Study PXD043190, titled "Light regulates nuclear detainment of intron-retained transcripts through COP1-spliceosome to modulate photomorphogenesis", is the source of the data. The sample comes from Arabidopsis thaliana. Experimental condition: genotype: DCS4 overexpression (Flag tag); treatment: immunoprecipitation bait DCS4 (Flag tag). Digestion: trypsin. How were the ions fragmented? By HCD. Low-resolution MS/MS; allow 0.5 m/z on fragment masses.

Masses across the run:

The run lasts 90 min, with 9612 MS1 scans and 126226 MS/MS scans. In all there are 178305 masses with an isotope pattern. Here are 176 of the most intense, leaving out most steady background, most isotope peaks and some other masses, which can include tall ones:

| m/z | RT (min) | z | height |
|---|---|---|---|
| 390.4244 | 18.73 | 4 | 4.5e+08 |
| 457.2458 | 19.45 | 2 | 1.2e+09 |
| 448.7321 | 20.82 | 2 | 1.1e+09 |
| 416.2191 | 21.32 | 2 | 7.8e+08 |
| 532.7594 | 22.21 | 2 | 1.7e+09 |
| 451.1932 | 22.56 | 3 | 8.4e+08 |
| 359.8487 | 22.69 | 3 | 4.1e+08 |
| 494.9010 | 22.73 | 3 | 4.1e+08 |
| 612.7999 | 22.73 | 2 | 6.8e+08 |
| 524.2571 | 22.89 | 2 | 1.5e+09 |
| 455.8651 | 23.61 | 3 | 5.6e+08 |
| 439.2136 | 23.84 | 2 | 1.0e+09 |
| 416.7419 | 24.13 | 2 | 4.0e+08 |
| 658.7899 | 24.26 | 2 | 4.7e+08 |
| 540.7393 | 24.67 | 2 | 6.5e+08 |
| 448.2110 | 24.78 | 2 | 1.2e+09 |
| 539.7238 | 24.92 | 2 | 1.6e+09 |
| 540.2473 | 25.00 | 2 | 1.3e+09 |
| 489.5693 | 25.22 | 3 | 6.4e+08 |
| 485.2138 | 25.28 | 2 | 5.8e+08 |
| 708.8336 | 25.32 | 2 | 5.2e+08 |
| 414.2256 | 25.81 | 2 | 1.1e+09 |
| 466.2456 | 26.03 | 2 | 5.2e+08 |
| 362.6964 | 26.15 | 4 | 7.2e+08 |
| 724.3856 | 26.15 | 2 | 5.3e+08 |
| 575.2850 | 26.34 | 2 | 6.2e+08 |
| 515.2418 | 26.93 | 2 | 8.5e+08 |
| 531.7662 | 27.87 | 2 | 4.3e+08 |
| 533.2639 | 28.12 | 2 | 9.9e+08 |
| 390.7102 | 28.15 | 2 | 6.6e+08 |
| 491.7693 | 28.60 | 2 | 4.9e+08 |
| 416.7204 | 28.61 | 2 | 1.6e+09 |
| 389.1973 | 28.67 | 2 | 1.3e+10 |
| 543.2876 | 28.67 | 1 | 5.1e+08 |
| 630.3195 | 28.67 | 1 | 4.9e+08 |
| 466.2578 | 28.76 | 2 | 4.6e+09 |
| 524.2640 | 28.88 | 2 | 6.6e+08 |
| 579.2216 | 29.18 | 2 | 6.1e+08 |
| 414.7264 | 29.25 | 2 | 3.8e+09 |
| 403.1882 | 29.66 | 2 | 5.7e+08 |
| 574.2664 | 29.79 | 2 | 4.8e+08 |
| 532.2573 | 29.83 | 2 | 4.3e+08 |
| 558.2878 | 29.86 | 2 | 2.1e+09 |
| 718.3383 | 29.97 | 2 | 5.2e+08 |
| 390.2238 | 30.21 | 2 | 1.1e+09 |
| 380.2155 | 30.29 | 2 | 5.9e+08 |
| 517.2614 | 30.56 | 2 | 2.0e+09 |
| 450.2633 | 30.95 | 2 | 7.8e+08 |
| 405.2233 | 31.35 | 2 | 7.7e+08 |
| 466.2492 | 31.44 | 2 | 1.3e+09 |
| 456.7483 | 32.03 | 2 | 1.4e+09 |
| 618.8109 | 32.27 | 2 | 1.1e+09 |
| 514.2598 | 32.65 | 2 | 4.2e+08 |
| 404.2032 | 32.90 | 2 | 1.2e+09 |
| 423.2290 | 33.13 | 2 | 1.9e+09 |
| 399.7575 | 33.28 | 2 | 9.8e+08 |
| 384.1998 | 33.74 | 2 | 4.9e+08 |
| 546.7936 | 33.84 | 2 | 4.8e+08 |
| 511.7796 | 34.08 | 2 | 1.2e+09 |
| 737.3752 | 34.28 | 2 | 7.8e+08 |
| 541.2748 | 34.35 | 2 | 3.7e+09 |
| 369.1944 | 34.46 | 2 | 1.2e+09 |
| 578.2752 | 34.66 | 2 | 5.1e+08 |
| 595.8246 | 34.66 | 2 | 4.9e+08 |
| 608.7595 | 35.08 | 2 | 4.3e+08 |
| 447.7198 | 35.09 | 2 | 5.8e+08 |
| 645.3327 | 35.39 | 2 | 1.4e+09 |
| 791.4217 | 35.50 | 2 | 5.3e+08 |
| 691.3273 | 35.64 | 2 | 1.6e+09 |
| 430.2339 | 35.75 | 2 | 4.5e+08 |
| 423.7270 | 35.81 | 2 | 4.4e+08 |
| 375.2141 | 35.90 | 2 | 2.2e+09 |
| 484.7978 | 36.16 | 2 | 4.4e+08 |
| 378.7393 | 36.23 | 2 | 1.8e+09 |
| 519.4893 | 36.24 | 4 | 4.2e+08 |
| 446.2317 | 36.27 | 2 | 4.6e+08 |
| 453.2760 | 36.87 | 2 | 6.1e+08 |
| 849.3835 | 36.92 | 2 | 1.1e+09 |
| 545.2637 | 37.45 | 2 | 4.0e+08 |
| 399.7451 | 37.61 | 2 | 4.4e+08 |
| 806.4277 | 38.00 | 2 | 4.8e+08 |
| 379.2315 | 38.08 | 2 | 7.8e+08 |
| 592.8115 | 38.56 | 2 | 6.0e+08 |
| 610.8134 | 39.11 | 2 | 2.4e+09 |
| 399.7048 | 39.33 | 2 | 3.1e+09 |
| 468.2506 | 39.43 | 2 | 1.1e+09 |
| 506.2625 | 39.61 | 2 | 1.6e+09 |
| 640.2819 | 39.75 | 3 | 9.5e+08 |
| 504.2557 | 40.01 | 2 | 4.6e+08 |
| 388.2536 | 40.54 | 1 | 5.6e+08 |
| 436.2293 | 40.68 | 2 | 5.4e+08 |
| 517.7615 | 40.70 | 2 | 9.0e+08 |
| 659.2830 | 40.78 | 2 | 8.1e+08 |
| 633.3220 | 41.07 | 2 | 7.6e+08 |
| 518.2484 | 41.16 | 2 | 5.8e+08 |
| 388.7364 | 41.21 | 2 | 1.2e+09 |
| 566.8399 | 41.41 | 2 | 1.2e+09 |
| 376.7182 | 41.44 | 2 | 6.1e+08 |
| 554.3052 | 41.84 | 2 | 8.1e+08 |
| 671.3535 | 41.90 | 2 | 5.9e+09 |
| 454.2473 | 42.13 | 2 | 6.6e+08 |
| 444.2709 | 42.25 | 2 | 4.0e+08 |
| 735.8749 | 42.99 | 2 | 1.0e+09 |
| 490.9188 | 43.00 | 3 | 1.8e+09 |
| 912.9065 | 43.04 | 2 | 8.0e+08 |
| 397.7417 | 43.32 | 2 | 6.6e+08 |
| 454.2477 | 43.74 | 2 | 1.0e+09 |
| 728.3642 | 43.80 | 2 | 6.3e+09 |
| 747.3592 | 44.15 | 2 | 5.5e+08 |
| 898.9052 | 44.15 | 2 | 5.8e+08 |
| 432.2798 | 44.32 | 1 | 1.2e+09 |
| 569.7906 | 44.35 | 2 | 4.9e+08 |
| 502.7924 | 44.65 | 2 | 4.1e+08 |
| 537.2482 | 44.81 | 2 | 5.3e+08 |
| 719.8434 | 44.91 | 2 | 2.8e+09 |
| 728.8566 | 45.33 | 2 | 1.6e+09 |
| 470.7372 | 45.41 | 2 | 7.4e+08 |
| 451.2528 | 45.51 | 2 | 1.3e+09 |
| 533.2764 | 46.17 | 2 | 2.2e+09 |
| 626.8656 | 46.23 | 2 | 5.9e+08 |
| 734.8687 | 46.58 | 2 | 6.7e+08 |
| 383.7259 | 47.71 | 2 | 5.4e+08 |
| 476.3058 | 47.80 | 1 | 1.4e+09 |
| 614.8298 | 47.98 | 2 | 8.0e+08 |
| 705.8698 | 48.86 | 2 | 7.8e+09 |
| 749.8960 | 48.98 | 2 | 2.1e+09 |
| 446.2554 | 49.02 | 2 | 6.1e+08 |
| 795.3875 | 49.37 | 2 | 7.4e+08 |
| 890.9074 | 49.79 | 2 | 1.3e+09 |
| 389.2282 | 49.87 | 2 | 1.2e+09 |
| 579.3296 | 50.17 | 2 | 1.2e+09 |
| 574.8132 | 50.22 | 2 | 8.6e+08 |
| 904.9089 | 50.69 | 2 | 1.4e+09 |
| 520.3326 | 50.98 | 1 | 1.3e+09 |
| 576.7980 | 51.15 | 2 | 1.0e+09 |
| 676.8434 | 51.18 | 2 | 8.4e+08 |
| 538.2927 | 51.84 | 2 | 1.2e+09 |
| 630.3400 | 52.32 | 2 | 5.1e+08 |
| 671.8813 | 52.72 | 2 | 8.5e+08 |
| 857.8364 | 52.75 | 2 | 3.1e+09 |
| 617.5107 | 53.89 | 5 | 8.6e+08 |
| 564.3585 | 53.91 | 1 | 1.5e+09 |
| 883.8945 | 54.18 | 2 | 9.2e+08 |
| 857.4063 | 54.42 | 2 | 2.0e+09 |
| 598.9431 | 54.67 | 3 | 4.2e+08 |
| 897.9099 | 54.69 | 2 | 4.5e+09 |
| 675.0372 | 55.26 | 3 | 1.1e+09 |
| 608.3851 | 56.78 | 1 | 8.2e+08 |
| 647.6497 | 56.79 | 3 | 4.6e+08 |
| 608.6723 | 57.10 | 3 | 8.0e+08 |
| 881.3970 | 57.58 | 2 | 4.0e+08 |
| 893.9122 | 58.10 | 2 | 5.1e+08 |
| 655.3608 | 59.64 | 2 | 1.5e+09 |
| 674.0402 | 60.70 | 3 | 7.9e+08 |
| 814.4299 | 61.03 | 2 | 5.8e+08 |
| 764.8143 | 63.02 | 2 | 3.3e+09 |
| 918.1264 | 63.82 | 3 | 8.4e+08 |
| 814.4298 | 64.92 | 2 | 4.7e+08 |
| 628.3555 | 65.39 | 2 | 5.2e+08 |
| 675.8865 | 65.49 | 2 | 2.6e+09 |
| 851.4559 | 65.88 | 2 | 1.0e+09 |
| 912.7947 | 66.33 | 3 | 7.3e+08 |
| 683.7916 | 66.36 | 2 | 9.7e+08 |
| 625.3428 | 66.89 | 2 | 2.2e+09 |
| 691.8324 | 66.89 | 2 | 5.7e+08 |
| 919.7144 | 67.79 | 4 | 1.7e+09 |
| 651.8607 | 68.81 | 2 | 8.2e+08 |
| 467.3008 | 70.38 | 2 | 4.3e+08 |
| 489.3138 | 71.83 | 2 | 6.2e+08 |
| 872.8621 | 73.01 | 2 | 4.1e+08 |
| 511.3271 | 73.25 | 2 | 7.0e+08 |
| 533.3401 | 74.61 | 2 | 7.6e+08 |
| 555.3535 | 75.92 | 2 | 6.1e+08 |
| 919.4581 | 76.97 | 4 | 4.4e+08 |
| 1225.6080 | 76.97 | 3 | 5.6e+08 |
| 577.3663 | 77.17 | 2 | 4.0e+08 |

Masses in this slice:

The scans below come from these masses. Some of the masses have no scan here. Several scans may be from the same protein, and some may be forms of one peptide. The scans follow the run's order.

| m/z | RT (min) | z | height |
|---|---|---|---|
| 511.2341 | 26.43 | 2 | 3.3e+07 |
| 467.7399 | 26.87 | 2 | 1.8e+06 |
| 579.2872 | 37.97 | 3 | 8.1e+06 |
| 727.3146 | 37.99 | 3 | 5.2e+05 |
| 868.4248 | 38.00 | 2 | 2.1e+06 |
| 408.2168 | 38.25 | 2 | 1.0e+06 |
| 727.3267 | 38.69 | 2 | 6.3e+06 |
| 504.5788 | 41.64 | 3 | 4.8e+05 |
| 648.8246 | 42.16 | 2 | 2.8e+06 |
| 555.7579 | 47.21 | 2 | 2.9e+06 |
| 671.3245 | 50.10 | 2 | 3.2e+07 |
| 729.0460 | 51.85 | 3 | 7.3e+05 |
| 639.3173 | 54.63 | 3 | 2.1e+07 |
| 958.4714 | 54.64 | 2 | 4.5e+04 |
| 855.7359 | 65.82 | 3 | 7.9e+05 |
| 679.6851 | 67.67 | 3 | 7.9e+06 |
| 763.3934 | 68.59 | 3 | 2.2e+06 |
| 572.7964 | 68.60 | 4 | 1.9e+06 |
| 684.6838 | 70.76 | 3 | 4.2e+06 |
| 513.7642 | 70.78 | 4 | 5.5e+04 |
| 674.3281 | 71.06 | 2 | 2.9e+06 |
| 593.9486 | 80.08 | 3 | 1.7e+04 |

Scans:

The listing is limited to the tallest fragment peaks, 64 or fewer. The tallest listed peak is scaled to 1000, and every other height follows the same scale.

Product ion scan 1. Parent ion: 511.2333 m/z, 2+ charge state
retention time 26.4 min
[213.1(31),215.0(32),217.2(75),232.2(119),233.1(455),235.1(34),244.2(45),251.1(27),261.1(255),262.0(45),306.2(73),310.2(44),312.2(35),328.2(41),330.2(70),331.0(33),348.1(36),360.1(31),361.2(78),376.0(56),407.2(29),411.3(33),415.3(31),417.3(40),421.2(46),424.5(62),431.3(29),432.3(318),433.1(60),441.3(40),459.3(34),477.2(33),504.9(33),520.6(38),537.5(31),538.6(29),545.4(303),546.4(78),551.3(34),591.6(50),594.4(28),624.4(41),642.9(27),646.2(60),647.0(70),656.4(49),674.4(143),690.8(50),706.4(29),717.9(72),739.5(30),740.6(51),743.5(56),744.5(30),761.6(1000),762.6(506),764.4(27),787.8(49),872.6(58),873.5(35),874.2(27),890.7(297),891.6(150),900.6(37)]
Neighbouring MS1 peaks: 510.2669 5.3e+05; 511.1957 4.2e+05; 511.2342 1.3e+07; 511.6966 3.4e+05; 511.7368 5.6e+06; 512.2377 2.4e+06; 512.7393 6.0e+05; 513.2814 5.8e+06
Call: MESEIAEGR (confidence 99%)
Source protein: At1g56180/F14G9_20 (Q9ASV7)
Matched peaks: y2 (232.2), y3 (361.2), y4 (432.3), y5 (545.4), y6 (674.4), y7 (761.6), y8 (890.7), b2 (261.1), b3 (348.1), b4 (477.2), y6-H2O (656.4), y7-H2O (743.5), y8-H2O (872.6), b3-H2O (330.2), b4-H2O (459.3), a2 (233.1), y4+i (433.1), y5+i (546.4), y7+i (762.6), y8+i (891.6)

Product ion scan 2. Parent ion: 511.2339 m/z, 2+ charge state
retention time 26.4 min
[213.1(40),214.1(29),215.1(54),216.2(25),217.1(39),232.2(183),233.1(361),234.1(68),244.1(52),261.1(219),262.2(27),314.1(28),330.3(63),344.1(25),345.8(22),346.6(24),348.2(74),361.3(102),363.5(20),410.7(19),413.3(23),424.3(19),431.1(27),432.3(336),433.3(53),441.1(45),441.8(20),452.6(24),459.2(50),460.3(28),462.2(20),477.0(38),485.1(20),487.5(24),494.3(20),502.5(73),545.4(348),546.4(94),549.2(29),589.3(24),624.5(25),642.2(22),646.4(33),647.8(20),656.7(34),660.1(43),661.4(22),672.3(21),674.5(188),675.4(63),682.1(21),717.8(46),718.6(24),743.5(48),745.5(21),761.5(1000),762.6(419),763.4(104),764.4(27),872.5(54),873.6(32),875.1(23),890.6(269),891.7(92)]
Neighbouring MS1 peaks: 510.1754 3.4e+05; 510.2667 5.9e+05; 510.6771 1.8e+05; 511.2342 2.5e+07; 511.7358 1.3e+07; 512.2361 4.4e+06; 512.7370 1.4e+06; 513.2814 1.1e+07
Same precursor as scan 1 and at about the same time. Recurring here: that scan's b3, y2, y3, y4, y5, y6, y7 and y8.
Call: MESEIAEGR (confidence 99%)
Source protein: At1g56180/F14G9_20 (Q9ASV7)
Matched peaks: y2 (232.2), y3 (361.3), y4 (432.3), y5 (545.4), y6 (674.5), y7 (761.5), y8 (890.6), b2 (261.1), b3 (348.2), b6 (661.4), y7-H2O (743.5), y8-H2O (872.5), b3-H2O (330.3), b4-H2O (459.2), a2 (233.1), y4+i (433.3), y5+i (546.4), y6+i (675.4), y7+i (762.6), y8+i (891.7)

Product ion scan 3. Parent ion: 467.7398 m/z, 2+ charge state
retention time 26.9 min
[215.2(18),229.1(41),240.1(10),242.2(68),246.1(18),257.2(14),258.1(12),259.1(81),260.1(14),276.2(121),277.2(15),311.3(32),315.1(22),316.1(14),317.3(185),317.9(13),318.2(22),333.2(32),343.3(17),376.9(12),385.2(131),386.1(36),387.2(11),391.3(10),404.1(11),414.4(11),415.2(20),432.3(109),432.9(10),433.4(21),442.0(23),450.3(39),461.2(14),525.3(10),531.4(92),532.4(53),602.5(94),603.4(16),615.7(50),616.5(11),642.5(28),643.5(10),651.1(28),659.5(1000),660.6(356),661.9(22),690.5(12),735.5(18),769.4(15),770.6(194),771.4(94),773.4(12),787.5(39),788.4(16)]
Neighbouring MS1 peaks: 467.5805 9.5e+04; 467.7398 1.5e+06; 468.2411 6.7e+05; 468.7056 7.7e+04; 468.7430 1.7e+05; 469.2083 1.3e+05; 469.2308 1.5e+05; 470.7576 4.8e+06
Call: FQGAVDAAR (confidence 99%)
Source protein: Clathrin heavy chain 1 (CHC1, Q0WNJ6) (or a close relative)
Matched peaks: y3 (317.3), y4 (432.3), y5 (531.4), y6 (602.5), y7 (659.5), y8 (787.5), b2 (276.2), b3 (333.2), y4-NH3 (415.2), y7-NH3 (642.5), y8-NH3 (770.6), y8-H2O^2 (385.2), b2-NH3 (259.1), y6+i (603.4), y7-NH3+i (643.5), y7+i (660.6), y8-NH3+i (771.4), y8+i (788.4)

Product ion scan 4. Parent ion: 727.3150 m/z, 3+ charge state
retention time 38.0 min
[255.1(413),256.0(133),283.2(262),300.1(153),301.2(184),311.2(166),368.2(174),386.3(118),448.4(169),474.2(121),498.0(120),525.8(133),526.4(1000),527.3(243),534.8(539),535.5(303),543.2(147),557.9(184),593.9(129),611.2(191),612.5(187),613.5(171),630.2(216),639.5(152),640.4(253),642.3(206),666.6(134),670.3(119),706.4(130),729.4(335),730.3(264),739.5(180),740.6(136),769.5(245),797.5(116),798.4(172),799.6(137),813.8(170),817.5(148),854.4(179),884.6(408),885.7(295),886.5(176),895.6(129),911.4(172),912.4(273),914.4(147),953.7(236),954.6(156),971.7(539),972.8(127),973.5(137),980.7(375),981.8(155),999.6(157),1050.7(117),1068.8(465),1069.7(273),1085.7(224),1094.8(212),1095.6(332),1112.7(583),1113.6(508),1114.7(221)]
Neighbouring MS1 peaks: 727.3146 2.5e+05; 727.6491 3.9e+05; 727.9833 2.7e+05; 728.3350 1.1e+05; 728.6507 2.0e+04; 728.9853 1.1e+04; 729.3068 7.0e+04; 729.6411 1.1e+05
Call: YFYHQDGSNPSDENSALVH (confidence 99%)
Source protein: Insulin-degrading enzyme-like 1, peroxisomal (PXM16, O22941)
Matched peaks: y2 (255.1), y3 (368.2), y5 (526.4), y6 (640.4), y7 (769.5), y8 (884.6), y9 (971.7), y10 (1068.8), y10^2 (534.8), b2 (311.2), b3 (474.2), b4 (611.2), b5 (739.5), b7 (911.4), b9 (1112.7), b12^2 (706.4), a2 (283.2), b6 or y16^2 (854.4), y5+i (527.3), y8+i (885.7), y9+i (972.8), y10+i (1069.7), b9+i (1113.6)

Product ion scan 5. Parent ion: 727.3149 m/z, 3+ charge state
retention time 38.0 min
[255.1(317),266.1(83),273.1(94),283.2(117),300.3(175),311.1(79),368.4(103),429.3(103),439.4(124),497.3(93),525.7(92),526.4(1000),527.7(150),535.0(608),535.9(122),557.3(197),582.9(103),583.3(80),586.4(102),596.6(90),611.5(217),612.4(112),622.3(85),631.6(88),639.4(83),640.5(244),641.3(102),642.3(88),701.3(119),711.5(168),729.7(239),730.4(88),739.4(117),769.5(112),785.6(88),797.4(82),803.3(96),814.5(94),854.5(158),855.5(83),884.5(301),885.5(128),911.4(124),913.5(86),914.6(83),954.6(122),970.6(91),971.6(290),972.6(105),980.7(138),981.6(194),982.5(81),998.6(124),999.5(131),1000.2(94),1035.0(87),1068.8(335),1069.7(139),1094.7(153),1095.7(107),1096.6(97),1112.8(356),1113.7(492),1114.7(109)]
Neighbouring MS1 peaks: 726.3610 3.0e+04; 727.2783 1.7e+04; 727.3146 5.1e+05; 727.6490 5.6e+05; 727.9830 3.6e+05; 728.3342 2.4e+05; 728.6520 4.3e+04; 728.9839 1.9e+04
Same precursor as scan 4 and at about the same time. Shared peaks include scan 4's y3, y5, y6, y7, y8, y9, y10 and y10^2.
Call: YFYHQDGSNPSDENSALVH (confidence 99%)
Source protein: Insulin-degrading enzyme-like 1, peroxisomal (PXM16, O22941)
Matched peaks: y3 (368.4), y4 (439.4), y5 (526.4), y6 (640.5), y7 (769.5), y8 (884.5), y9 (971.6), y10 (1068.8), y10^2 (535.0), y15^2 (785.6), b4 (611.5), b5 (739.4), b6 (854.5), b7 (911.4), b8 (998.6), a2 (283.2), a5 (711.5), b4+i (612.4), y6+i (641.3), b6+i (855.5), y8+i (885.5), y9+i (972.6), y10+i (1069.7)

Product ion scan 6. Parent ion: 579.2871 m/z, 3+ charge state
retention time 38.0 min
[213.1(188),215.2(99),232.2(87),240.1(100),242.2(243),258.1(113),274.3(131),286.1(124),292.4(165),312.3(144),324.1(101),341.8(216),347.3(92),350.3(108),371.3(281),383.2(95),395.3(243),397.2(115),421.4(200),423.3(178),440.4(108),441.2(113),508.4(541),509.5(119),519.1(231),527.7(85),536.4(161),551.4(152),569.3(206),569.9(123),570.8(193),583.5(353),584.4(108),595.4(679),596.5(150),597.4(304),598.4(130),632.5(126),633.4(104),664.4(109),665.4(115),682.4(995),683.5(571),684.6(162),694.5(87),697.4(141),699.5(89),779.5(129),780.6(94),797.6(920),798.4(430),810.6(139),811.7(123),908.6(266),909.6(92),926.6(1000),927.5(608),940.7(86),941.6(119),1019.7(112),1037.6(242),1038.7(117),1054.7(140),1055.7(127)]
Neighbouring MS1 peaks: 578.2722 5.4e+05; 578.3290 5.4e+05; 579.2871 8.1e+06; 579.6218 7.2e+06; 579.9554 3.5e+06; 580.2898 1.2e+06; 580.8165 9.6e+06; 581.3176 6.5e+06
Call: IKEPDVQEDSSSFVR (confidence 99%)
Source protein: hypothetical protein (AT9943_LOCUS13494, A0A7G2EWY9)
Matched peaks: y2 (274.3), y3 (421.4), y4 (508.4), y5 (595.4), y6 (682.4), y7 (797.6), y8 (926.6), b2 (242.2), b3 (371.3), b5 (583.5), b5^2 (292.4), b7 (810.6), a4 (440.4), b6^2 or y6^2 (341.8), b9-H2O^2 or y9-H2O^2 (519.1), y9^2 or b9^2 (527.7), y9 or b9 (1054.7), y4+i (509.5), b5+i (584.4), y5+i (596.5), y7+i (798.4), y8+i (927.5)

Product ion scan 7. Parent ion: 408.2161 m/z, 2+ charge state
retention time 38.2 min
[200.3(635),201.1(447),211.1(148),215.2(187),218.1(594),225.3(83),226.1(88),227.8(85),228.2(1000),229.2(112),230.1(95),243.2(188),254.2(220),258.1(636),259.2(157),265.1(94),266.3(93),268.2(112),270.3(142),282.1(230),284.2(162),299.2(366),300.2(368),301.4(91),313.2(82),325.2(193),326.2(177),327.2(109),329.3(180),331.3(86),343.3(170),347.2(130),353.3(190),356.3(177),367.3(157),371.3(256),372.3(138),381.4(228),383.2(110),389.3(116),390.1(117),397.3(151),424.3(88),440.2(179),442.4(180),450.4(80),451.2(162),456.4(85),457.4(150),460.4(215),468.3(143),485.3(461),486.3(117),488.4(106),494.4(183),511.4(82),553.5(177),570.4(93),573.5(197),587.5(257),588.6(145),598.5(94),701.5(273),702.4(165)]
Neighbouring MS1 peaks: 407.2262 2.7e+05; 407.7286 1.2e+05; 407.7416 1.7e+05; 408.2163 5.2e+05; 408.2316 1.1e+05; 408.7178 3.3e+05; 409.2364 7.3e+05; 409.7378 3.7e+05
Call: NLAGEIAQ (confidence 98%)
Source protein: 26S proteasome non-ATPase regulatory subunit 2 homolog A (RPN1A, Q9SIV2)
Matched peaks: y2 (218.1), y3 (331.3), y4 (460.4), y7 (701.5), b2 (228.2), b3 (299.2), b4 (356.3), b5 (485.3), y3-H2O (313.2), b2-NH3 (211.1), b3-NH3 (282.1), b5-NH3 (468.3), a2 (200.3), b5+i (486.3)

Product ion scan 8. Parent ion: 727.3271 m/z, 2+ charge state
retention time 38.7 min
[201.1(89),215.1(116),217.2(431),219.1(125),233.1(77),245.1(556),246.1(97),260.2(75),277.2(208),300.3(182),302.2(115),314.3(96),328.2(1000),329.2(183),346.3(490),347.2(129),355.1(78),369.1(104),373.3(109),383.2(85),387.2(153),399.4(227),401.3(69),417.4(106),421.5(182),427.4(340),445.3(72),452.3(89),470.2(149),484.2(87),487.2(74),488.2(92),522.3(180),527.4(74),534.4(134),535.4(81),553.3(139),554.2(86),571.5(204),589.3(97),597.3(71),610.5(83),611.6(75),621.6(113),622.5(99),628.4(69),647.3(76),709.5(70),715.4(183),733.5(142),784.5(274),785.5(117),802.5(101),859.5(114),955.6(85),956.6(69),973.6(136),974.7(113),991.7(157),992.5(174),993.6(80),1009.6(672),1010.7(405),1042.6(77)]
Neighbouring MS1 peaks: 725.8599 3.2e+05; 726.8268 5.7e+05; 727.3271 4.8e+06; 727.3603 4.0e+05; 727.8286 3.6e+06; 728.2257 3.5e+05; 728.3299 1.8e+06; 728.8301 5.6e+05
Call: LMTVPSDSTTGSSGN (confidence 45%)
Source protein: 26S proteasome non-ATPase regulatory subunit 2 homolog A (RPN1A, Q9SIV2), if the peptide is right
Matched peaks: y3 (277.2), y5 (421.5), y6 (522.3), y11 (1009.6), b2 (245.1), b3 (346.3), b4 (445.3), y3-NH3 (260.2), y11-NH3 (992.5), b3-H2O (328.2), b4-H2O (427.4), a2 (217.2), a4 (417.4), y11-NH3+i (993.6), y11+i (1010.7)

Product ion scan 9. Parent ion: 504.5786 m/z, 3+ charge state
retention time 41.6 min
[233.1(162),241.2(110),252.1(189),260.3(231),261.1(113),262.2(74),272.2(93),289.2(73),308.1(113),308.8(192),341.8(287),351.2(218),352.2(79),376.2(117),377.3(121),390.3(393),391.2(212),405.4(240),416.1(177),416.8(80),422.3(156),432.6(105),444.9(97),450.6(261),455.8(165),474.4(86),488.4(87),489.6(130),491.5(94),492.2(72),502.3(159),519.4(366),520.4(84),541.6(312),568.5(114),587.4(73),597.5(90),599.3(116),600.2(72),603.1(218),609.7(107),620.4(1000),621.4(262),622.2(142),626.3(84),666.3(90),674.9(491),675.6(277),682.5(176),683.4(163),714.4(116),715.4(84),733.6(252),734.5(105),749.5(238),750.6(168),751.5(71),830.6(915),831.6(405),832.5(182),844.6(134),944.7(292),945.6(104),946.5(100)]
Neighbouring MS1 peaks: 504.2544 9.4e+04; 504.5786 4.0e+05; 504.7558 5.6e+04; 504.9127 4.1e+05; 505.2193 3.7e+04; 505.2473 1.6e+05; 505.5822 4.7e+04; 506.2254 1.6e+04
Call: YPGIHNPLDDTNR (confidence 99%)
Source protein: hypothetical protein (AT9943_LOCUS11747, A0A7G2EPN5)
Matched peaks: y2 (289.2), y3 (390.3), y5 (620.4), y6 (733.6), y7 (830.6), y7^2 (416.1), y8 (944.7), y9^2 (541.6), y12^2 (674.9), b5 (568.5), b6 (682.5), b6^2 (341.8), y4-NH3 (488.4), y5+i (621.4), y6+i (734.5), y7+i (831.6), y8+i (945.6)

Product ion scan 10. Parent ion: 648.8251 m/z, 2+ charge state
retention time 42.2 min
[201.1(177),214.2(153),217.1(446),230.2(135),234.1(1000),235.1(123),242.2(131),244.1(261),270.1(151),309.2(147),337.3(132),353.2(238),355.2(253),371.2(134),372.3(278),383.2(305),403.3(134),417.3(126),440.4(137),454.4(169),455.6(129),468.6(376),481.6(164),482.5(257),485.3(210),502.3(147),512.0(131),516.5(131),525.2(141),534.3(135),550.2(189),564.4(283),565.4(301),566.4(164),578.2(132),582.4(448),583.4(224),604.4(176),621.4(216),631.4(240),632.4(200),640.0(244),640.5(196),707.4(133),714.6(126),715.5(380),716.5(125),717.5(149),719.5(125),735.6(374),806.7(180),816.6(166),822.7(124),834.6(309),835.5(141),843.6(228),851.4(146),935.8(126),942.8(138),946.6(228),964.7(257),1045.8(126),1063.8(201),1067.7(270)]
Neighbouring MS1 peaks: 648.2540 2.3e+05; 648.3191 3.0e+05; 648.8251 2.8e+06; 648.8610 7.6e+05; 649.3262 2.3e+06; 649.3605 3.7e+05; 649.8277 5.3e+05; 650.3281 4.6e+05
Call: AASPPGTPDGLVTN (confidence 60%)
Source protein: hypothetical protein (AT9943_LOCUS13494, A0A7G2EWY9), if the peptide is right
Matched peaks: y2 (234.1), y7 (715.5), y8 (816.6), y11 (1067.7), b3 (230.2), b7 (582.4), b11 (964.7), b12 (1063.8), b4-H2O (309.2), b7-H2O (564.4), b11-H2O (946.6), precursor-H2O^2 (640.0), b7+i (583.4), y7+i (716.5)

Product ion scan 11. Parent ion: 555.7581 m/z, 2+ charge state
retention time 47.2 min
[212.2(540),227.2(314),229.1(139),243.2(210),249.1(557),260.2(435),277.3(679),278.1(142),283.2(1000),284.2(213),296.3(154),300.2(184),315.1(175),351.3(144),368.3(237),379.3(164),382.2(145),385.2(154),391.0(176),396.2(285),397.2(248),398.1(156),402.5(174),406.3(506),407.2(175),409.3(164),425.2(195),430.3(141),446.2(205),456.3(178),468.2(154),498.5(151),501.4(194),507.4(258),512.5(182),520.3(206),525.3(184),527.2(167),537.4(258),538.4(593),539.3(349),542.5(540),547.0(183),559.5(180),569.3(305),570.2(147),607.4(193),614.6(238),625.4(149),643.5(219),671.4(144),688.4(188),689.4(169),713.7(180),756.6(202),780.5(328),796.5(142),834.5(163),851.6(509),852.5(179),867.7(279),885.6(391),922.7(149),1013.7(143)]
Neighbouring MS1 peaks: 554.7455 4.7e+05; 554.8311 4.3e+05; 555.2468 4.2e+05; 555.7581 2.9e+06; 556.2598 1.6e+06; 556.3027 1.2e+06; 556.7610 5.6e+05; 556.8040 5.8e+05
Call: FEEYPNALQ (confidence 90%)
Source protein: 26S proteasome non-ATPase regulatory subunit 2 homolog A (RPN1A, Q9SIV2)
Matched peaks: y2 (260.2), y5 (542.5), y7 (834.5), b2 (277.3), b3 (406.3), b4 (569.3), b6 (780.5), b7 (851.6), y5-NH3 (525.3), y6-NH3 (688.4), a2 (249.1), precursor-H2O^2 (547.0), b3+i (407.2), b4+i (570.2), b7+i (852.5)

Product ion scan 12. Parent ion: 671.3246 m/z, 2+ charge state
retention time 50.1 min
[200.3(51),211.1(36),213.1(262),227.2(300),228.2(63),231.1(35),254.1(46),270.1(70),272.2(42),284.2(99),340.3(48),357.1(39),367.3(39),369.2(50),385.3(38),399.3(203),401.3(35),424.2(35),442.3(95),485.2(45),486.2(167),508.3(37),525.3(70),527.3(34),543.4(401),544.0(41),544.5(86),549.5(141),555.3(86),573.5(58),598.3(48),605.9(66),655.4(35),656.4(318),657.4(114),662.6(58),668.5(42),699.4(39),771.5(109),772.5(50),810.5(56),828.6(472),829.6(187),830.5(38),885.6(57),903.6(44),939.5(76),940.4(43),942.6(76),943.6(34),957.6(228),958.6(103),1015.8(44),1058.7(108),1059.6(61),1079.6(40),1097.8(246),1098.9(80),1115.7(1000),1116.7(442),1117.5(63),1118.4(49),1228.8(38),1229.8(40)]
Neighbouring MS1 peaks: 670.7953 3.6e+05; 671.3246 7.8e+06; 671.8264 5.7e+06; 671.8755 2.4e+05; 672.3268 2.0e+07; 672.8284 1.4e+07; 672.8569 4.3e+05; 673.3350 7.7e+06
Call: LIGTEGDIGSWGH (confidence 99%)
Source protein: 26S proteasome non-ATPase regulatory subunit 2 homolog A (RPN1A, Q9SIV2)
Matched peaks: y2 (213.1), y3 (399.3), y4 (486.2), y5 (543.4), y6 (656.4), y7 (771.5), y8 (828.6), y9 (957.6), y10 (1058.7), y11 (1115.7), y12 (1228.8), b2 (227.2), b3 (284.2), b4 (385.3), y5-H2O (525.3), y8-H2O (810.5), y9-H2O (939.5), y11-H2O^2 (549.5), b4-H2O (367.3), b7-H2O (668.5), precursor-H2O^2 (662.6), y6+i (657.4), y7+i (772.5), y8+i (829.6), y9-H2O+i (940.4), y9+i (958.6), y10+i (1059.6), y11+i (1116.7)

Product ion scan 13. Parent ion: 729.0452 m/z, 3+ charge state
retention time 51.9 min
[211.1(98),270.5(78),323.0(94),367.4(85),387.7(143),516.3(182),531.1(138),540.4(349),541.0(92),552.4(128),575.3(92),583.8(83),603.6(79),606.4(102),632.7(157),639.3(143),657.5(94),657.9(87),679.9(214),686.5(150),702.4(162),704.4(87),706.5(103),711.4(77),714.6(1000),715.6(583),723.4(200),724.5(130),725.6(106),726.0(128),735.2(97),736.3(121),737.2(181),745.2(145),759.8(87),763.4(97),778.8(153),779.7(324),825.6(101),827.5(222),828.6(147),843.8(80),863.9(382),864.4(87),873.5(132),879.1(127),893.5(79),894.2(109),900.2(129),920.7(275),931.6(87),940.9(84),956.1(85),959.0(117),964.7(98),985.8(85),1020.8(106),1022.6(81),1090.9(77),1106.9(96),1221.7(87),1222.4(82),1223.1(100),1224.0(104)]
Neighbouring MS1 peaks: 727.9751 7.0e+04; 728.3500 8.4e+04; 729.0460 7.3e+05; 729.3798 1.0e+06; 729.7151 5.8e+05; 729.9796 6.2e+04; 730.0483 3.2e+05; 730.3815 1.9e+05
Call: LRESIDLHDSFDQIGLAQK (confidence 99%)
Source protein: Clathrin heavy chain 1 (CHC1, Q0WNJ6) (or a close relative)
Matched peaks: y5 (516.3), y11 (1221.7), y12^2 (679.9), y16^2 (894.2), y17^2 (959.0), b2 (270.5), b7 (827.5), b8 (964.7), b9^2 (540.4), b10^2 (583.8), b11^2 (657.5), b15^2 (863.9), b16^2 (920.7), b17^2 (956.1), b6 or b12^2 (714.6), precursor-H2O^3 (723.4), b7+i (828.6)

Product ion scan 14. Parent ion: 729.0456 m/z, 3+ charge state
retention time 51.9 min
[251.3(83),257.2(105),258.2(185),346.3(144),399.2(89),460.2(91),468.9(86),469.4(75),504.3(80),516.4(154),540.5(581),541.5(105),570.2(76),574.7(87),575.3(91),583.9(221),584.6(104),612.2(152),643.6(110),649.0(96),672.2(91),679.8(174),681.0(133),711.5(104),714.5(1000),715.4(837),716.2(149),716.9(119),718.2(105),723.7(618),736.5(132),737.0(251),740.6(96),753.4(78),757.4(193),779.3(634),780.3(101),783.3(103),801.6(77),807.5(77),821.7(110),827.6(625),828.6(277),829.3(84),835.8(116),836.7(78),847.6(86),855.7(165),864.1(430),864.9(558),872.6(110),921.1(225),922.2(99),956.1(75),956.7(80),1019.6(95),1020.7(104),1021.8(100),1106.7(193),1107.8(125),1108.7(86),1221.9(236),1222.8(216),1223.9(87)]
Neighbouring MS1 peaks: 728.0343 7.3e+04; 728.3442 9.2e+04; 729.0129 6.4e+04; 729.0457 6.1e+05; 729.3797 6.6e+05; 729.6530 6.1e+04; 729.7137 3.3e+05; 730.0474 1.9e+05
The same precursor as scan 13 and at about the same time. The peaks in common include scan 13's b7, b9^2, b10^2, b15^2, b17^2, y5 and y11.
Call: LRESIDLHDSFDQIGLAQK (confidence 99%)
Source protein: Clathrin heavy chain 1 (CHC1, Q0WNJ6) (or a close relative)
Matched peaks: y3 (346.3), y5 (516.4), y7 (757.4), y8 (872.6), y9 (1019.6), y10 (1106.7), y11 (1221.9), y13^2 (736.5), b3 (399.2), b6 (714.5), b7 (827.6), b9^2 (540.5), b10^2 (583.9), b13^2 (779.3), b14^2 (835.8), b15^2 (864.1), b17^2 (956.1), y2-H2O (257.2), y7-NH3 (740.6), b4-NH3 (469.4), b7+i (828.6), y10+i (1107.8), y11+i (1222.8)

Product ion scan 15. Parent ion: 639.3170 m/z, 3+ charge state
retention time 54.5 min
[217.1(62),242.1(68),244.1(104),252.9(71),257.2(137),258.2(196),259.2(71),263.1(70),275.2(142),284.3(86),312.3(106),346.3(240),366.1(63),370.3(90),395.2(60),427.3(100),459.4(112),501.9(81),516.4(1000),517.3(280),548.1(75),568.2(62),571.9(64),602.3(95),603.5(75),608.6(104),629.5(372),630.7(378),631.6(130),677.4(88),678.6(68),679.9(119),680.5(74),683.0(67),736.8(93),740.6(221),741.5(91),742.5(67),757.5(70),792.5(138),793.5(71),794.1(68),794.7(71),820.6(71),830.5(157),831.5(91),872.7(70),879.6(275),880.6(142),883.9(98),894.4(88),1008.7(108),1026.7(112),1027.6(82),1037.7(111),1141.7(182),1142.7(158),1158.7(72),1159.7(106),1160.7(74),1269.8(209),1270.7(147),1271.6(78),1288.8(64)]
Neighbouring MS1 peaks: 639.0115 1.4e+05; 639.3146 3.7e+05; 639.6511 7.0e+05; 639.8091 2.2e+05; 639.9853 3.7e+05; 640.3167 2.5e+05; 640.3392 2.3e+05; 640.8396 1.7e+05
Relative to scan 13, the neutral mass is about 269.18 Da lighter. Shared peaks include that scan's y5, y12^2 and y16^2.
Call: ESIDLHDSFDQIGLAQK (confidence 99%)
Source protein: Clathrin heavy chain 1 (CHC1, Q0WNJ6) (or a close relative)
Matched peaks: y2 (275.2), y3 (346.3), y4 (459.4), y5 (516.4), y6 (629.5), y7 (757.5), y8 (872.7), y12^2 (679.9), y13^2 (736.8), y14^2 (794.1), y16^2 (894.4), b2 (217.1), b10 (1159.7), y2-H2O (257.2), y7-NH3 (740.6), b3-H2O (312.3), b4-H2O (427.3), b6-H2O (677.4), b7-H2O (792.5), y5+i (517.3), y7-NH3+i (741.5), b7-H2O+i (793.5), b10+i (1160.7)

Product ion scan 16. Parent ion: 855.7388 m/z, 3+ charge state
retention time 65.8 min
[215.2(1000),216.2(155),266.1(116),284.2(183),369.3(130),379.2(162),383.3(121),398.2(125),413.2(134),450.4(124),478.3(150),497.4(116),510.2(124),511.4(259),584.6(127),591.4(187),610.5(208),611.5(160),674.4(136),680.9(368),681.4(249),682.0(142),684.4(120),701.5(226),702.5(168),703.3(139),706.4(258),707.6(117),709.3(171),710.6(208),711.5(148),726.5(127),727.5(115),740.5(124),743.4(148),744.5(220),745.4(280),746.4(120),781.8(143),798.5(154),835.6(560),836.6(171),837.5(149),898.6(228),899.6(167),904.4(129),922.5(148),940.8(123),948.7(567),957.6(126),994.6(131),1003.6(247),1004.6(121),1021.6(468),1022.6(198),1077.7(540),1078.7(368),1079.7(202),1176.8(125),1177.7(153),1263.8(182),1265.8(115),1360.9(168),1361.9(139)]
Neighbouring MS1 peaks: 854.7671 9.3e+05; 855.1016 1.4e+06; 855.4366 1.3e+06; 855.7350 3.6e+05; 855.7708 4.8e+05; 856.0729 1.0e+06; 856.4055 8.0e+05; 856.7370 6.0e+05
Call: EM[Oxidation]ASDKDEVPSPSVEIEDIVGFR (confidence 99%)
Source protein: Insulin-degrading enzyme-like 1, peroxisomal (PXM16, O22941)
Matched peaks: y3 (379.2), y4 (478.3), y5 (591.4), y6 (706.4), y7 (835.6), y8 (948.7), y9 (1077.7), y10 (1176.8), y11 (1263.8), y12 (1360.9), y12^2 (680.9), y20^3 (740.5), b8 (922.5), b9 (1021.6), b9^2 (511.4), b8-H2O (904.4), b9-H2O (1003.6), y6+i (707.6), y7+i (836.6), b9+i (1022.6), y9+i (1078.7), y12+i (1361.9)

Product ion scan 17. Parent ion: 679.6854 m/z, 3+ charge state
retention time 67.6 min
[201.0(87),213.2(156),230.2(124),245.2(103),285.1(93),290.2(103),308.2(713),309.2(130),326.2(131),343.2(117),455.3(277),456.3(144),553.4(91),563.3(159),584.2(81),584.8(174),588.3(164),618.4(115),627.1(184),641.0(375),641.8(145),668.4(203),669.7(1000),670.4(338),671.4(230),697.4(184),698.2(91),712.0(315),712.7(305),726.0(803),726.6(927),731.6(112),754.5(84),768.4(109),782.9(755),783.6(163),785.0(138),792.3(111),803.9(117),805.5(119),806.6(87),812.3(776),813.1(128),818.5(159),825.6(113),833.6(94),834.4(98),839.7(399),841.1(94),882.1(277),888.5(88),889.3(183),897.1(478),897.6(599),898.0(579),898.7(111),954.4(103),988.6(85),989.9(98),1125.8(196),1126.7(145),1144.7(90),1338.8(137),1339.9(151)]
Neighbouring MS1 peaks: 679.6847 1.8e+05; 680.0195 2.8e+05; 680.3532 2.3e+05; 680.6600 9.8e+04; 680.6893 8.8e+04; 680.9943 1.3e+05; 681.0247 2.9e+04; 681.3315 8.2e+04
Call: AVHFYLQEHPDIINDLL (confidence 99%)
Source protein: Clathrin heavy chain 1 (CHC1, Q0WNJ6) (or a close relative)
Matched peaks: y2 (245.2), y13^2 (792.3), b3 (308.2), b4 (455.3), b5 (618.4), b6 (731.6), b8 (988.6), b9 (1125.8), b9^2 (563.3), b11^2 (669.7), b12^2 (726.0), b13^2 (782.9), b14^2 (839.7), b15^2 (897.1), b3-H2O (290.2), b9+i (1126.7)

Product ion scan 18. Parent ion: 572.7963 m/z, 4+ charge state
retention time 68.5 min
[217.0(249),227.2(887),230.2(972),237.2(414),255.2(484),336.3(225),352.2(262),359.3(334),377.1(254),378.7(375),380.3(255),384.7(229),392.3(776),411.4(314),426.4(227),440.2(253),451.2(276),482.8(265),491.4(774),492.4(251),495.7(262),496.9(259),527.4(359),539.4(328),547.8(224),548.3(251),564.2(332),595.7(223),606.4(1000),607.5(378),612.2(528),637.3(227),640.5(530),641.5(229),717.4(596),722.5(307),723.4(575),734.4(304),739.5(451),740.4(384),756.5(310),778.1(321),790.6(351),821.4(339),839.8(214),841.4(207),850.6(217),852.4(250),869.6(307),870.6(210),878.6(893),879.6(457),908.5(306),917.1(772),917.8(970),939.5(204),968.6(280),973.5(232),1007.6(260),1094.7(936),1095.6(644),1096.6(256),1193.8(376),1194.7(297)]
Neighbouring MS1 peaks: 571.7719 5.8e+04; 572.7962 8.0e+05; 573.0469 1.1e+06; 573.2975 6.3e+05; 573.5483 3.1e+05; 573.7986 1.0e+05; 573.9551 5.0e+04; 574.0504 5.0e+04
Call: LLTQFLEHLVSEGSQDVHVH (confidence 99%)
Source protein: Clathrin heavy chain 1 (CHC1, Q0WNJ6) (or a close relative)
Matched peaks: y2 (255.2), y3 (392.3), y4 (491.4), y5 (606.4), y6 (734.4), y7 (821.4), y8 (878.6), y9 (1007.6), y10 (1094.7), y10^2 (547.8), y11 (1193.8), y13^2 (722.5), y16^2 (917.1), b2 (227.2), b14^2 (778.1), y2-H2O (237.2), y4+i (492.4), y5+i (607.5), y8+i (879.6)

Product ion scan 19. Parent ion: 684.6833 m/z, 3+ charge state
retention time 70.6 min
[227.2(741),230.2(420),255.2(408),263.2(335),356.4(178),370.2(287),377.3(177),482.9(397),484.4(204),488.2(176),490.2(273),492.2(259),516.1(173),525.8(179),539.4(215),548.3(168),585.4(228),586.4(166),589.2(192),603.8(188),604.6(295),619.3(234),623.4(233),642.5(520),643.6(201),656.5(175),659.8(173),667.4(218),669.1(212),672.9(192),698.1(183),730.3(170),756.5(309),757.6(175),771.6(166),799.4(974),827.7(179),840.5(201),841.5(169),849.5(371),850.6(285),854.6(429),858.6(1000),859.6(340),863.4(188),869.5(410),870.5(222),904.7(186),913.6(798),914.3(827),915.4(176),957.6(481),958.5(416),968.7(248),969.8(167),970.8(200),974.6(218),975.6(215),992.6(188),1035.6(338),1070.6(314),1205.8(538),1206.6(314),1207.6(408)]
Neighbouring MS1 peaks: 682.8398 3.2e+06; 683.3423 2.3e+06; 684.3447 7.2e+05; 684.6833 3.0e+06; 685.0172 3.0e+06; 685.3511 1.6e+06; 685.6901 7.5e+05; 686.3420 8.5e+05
Relative to scan 18, the neutral mass is about 236.13 Da lighter. Shared peaks include that scan's b2 and y2. Moved by the same mass: that scan's y5 to 370.2 (y3 here), y7 to 585.4 (y5 here), y8 to 642.5 (y6 here), y9 to 771.6 (y7 here), y10 to 858.6 (y8 here).
Call: LLTQFLEHLVSEGSQDVH (confidence 99%)
Source protein: Clathrin heavy chain 1 (CHC1, Q0WNJ6) (or a close relative)
Matched peaks: y2 (255.2), y3 (370.2), y5 (585.4), y6 (642.5), y7 (771.6), y8 (858.6), y9 (957.6), y10 (1070.6), y11 (1207.6), y11^2 (604.6), y12^2 (669.1), y14^2 (799.4), y15^2 (863.4), y16^2 (913.6), b2 (227.2), b8^2 (492.2), b9^2 (548.3), y8-H2O (840.5), y16-H2O^2 (904.7), b9-H2O^2 (539.4), y6+i (643.6), y8+i (859.6)

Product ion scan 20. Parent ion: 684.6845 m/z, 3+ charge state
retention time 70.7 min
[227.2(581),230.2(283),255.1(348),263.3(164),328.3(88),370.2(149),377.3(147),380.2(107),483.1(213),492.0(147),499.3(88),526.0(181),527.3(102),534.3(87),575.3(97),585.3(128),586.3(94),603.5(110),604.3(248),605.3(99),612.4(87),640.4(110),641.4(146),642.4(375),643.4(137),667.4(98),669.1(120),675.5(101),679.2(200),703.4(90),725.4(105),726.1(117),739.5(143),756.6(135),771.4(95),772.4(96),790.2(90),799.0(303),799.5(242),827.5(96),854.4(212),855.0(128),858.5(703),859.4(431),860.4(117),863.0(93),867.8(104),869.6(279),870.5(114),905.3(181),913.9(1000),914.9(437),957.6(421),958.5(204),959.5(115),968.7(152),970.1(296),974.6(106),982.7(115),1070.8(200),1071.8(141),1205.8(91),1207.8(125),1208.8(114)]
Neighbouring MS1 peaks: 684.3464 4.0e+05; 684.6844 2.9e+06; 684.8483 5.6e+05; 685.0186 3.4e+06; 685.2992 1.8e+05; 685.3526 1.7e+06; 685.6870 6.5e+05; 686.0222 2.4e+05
The same precursor as scan 19 and at about the same time. Recurring here: scan 19's y9, y10, y11, y11^2, y12^2, y14^2, y15^2 and y16^2.
Call: LLTQFLEHLVSEGSQDVH (confidence 99%)
Source protein: Clathrin heavy chain 1 (CHC1, Q0WNJ6) (or a close relative)
Matched peaks: y2 (255.1), y3 (370.2), y5 (585.3), y6 (642.4), y7 (771.4), y8 (858.5), y9 (957.6), y10 (1070.8), y11 (1207.8), y11^2 (604.3), y12^2 (669.1), y14^2 (799.0), y15^2 (863.0), y16^2 (913.9), y17^2 (970.1), b2 (227.2), b3 (328.3), b5 (603.5), b8 (982.7), b8^2 (492.0), b7-H2O (827.5), b11^2 or y17-H2O^3 (641.4), y13^2 or b13-H2O^2 (725.4), y6+i (643.4), y8+i (859.4), y9+i (958.5), y10+i (1071.8), y11+i (1208.8)

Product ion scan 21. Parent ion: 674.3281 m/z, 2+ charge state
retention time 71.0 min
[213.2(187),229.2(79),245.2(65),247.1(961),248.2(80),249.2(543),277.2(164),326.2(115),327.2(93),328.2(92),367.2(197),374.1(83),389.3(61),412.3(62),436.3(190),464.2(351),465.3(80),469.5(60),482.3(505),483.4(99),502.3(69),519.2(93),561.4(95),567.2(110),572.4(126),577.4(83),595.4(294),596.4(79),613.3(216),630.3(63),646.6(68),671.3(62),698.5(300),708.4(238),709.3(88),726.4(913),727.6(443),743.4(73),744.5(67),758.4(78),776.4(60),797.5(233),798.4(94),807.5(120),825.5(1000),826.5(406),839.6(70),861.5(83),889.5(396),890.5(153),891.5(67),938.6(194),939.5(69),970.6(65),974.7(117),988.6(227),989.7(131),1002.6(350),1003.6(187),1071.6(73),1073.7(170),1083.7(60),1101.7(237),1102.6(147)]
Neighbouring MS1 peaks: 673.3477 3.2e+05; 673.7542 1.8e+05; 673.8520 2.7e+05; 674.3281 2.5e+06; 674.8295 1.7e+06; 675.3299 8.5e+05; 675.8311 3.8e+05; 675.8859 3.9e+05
Call: YLPGPDDMLVLD (confidence 98%)
Source protein: 26S proteasome non-ATPase regulatory subunit 2 homolog A (RPN1A, Q9SIV2) (or a close relative)
Matched peaks: y2 (247.1), y9 (974.7), y10 (1071.6), b2 (277.2), b7 (758.4), b8 (889.5), b9 (1002.6), b10 (1101.7), y2-H2O (229.2), y5-H2O (572.4), b10-H2O (1083.7), a2 (249.2), b8+i (890.5), b9+i (1003.6), b10+i (1102.6)

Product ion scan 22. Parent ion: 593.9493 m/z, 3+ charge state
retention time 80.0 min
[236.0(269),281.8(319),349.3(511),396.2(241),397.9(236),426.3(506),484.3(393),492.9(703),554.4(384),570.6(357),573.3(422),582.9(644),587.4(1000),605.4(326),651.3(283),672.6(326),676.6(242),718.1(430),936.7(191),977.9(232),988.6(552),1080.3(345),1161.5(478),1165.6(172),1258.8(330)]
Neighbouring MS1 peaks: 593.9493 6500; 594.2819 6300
Call: no peptide assigned

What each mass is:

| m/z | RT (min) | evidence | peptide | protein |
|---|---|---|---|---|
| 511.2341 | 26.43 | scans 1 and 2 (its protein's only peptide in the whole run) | MESEIAEGR | At1g56180/F14G9_20 (Q9ASV7) (rests on one peptide) |
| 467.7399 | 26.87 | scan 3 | FQGAVDAAR | CHC1 (or a close relative) |
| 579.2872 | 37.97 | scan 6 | IKEPDVQEDSSSFVR | hypothetical protein (A0A7G2EWY9) |
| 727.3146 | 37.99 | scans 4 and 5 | YFYHQDGSNPSDENSALVH | PXM16 |
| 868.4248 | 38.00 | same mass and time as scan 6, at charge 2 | IKEPDVQEDSSSFVR | hypothetical protein (A0A7G2EWY9) |
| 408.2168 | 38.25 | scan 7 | NLAGEIAQ | RPN1A |
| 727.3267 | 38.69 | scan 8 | LMTVPSDSTTGSSGN (only a guess) | RPN1A, if the peptide is right |
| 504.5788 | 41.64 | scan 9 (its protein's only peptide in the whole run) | YPGIHNPLDDTNR | hypothetical protein (A0A7G2EPN5) (rests on one peptide) |
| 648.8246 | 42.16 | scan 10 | AASPPGTPDGLVTN (uncertain) | hypothetical protein (A0A7G2EWY9), if the peptide is right |
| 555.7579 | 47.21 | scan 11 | FEEYPNALQ | RPN1A |
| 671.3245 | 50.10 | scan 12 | LIGTEGDIGSWGH | RPN1A |
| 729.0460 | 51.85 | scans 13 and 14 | LRESIDLHDSFDQIGLAQK | CHC1 (or a close relative) |
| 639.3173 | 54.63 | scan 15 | ESIDLHDSFDQIGLAQK | CHC1 (or a close relative) |
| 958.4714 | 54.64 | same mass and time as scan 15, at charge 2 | ESIDLHDSFDQIGLAQK | CHC1 (or a close relative) |
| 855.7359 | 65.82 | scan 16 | EM[Oxidation]ASDKDEVPSPSVEIEDIVGFR | PXM16 |
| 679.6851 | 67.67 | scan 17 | AVHFYLQEHPDIINDLL | CHC1 (or a close relative) |
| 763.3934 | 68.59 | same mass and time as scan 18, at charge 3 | LLTQFLEHLVSEGSQDVHVH | CHC1 (or a close relative) |
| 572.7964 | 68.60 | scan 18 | LLTQFLEHLVSEGSQDVHVH | CHC1 (or a close relative) |
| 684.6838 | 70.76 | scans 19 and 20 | LLTQFLEHLVSEGSQDVH | CHC1 (or a close relative) |
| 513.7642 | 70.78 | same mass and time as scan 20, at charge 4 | LLTQFLEHLVSEGSQDVH | CHC1 (or a close relative) |
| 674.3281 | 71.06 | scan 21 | YLPGPDDMLVLD | RPN1A (or a close relative) |
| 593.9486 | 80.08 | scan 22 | unassigned | - |

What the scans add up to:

- Scans 3, 13, 14, 15, 17, 18, 19 and 20: 6 peptides of Clathrin heavy chain 1 (CHC1, Q0WNJ6). These scans cover residues 871-890, 1251-1259, 1421-1437 and 1494-1512 of its 1705 residues. Each could also come from a close relative.
- Scans 4, 5 and 16: 2 peptides of Insulin-degrading enzyme-like 1, peroxisomal (PXM16, O22941). These scans cover residues 739-757 and 931-953 of its 970 residues.
- Scans 7, 11, 12 and 21: 4 peptides of 26S proteasome non-ATPase regulatory subunit 2 homolog A (RPN1A, Q9SIV2). These scans cover residues 140-152, 157-164, 234-245 and 254-262 of its 891 residues. 1 of the peptides could also come from a close relative. Scan 8 may belong here too.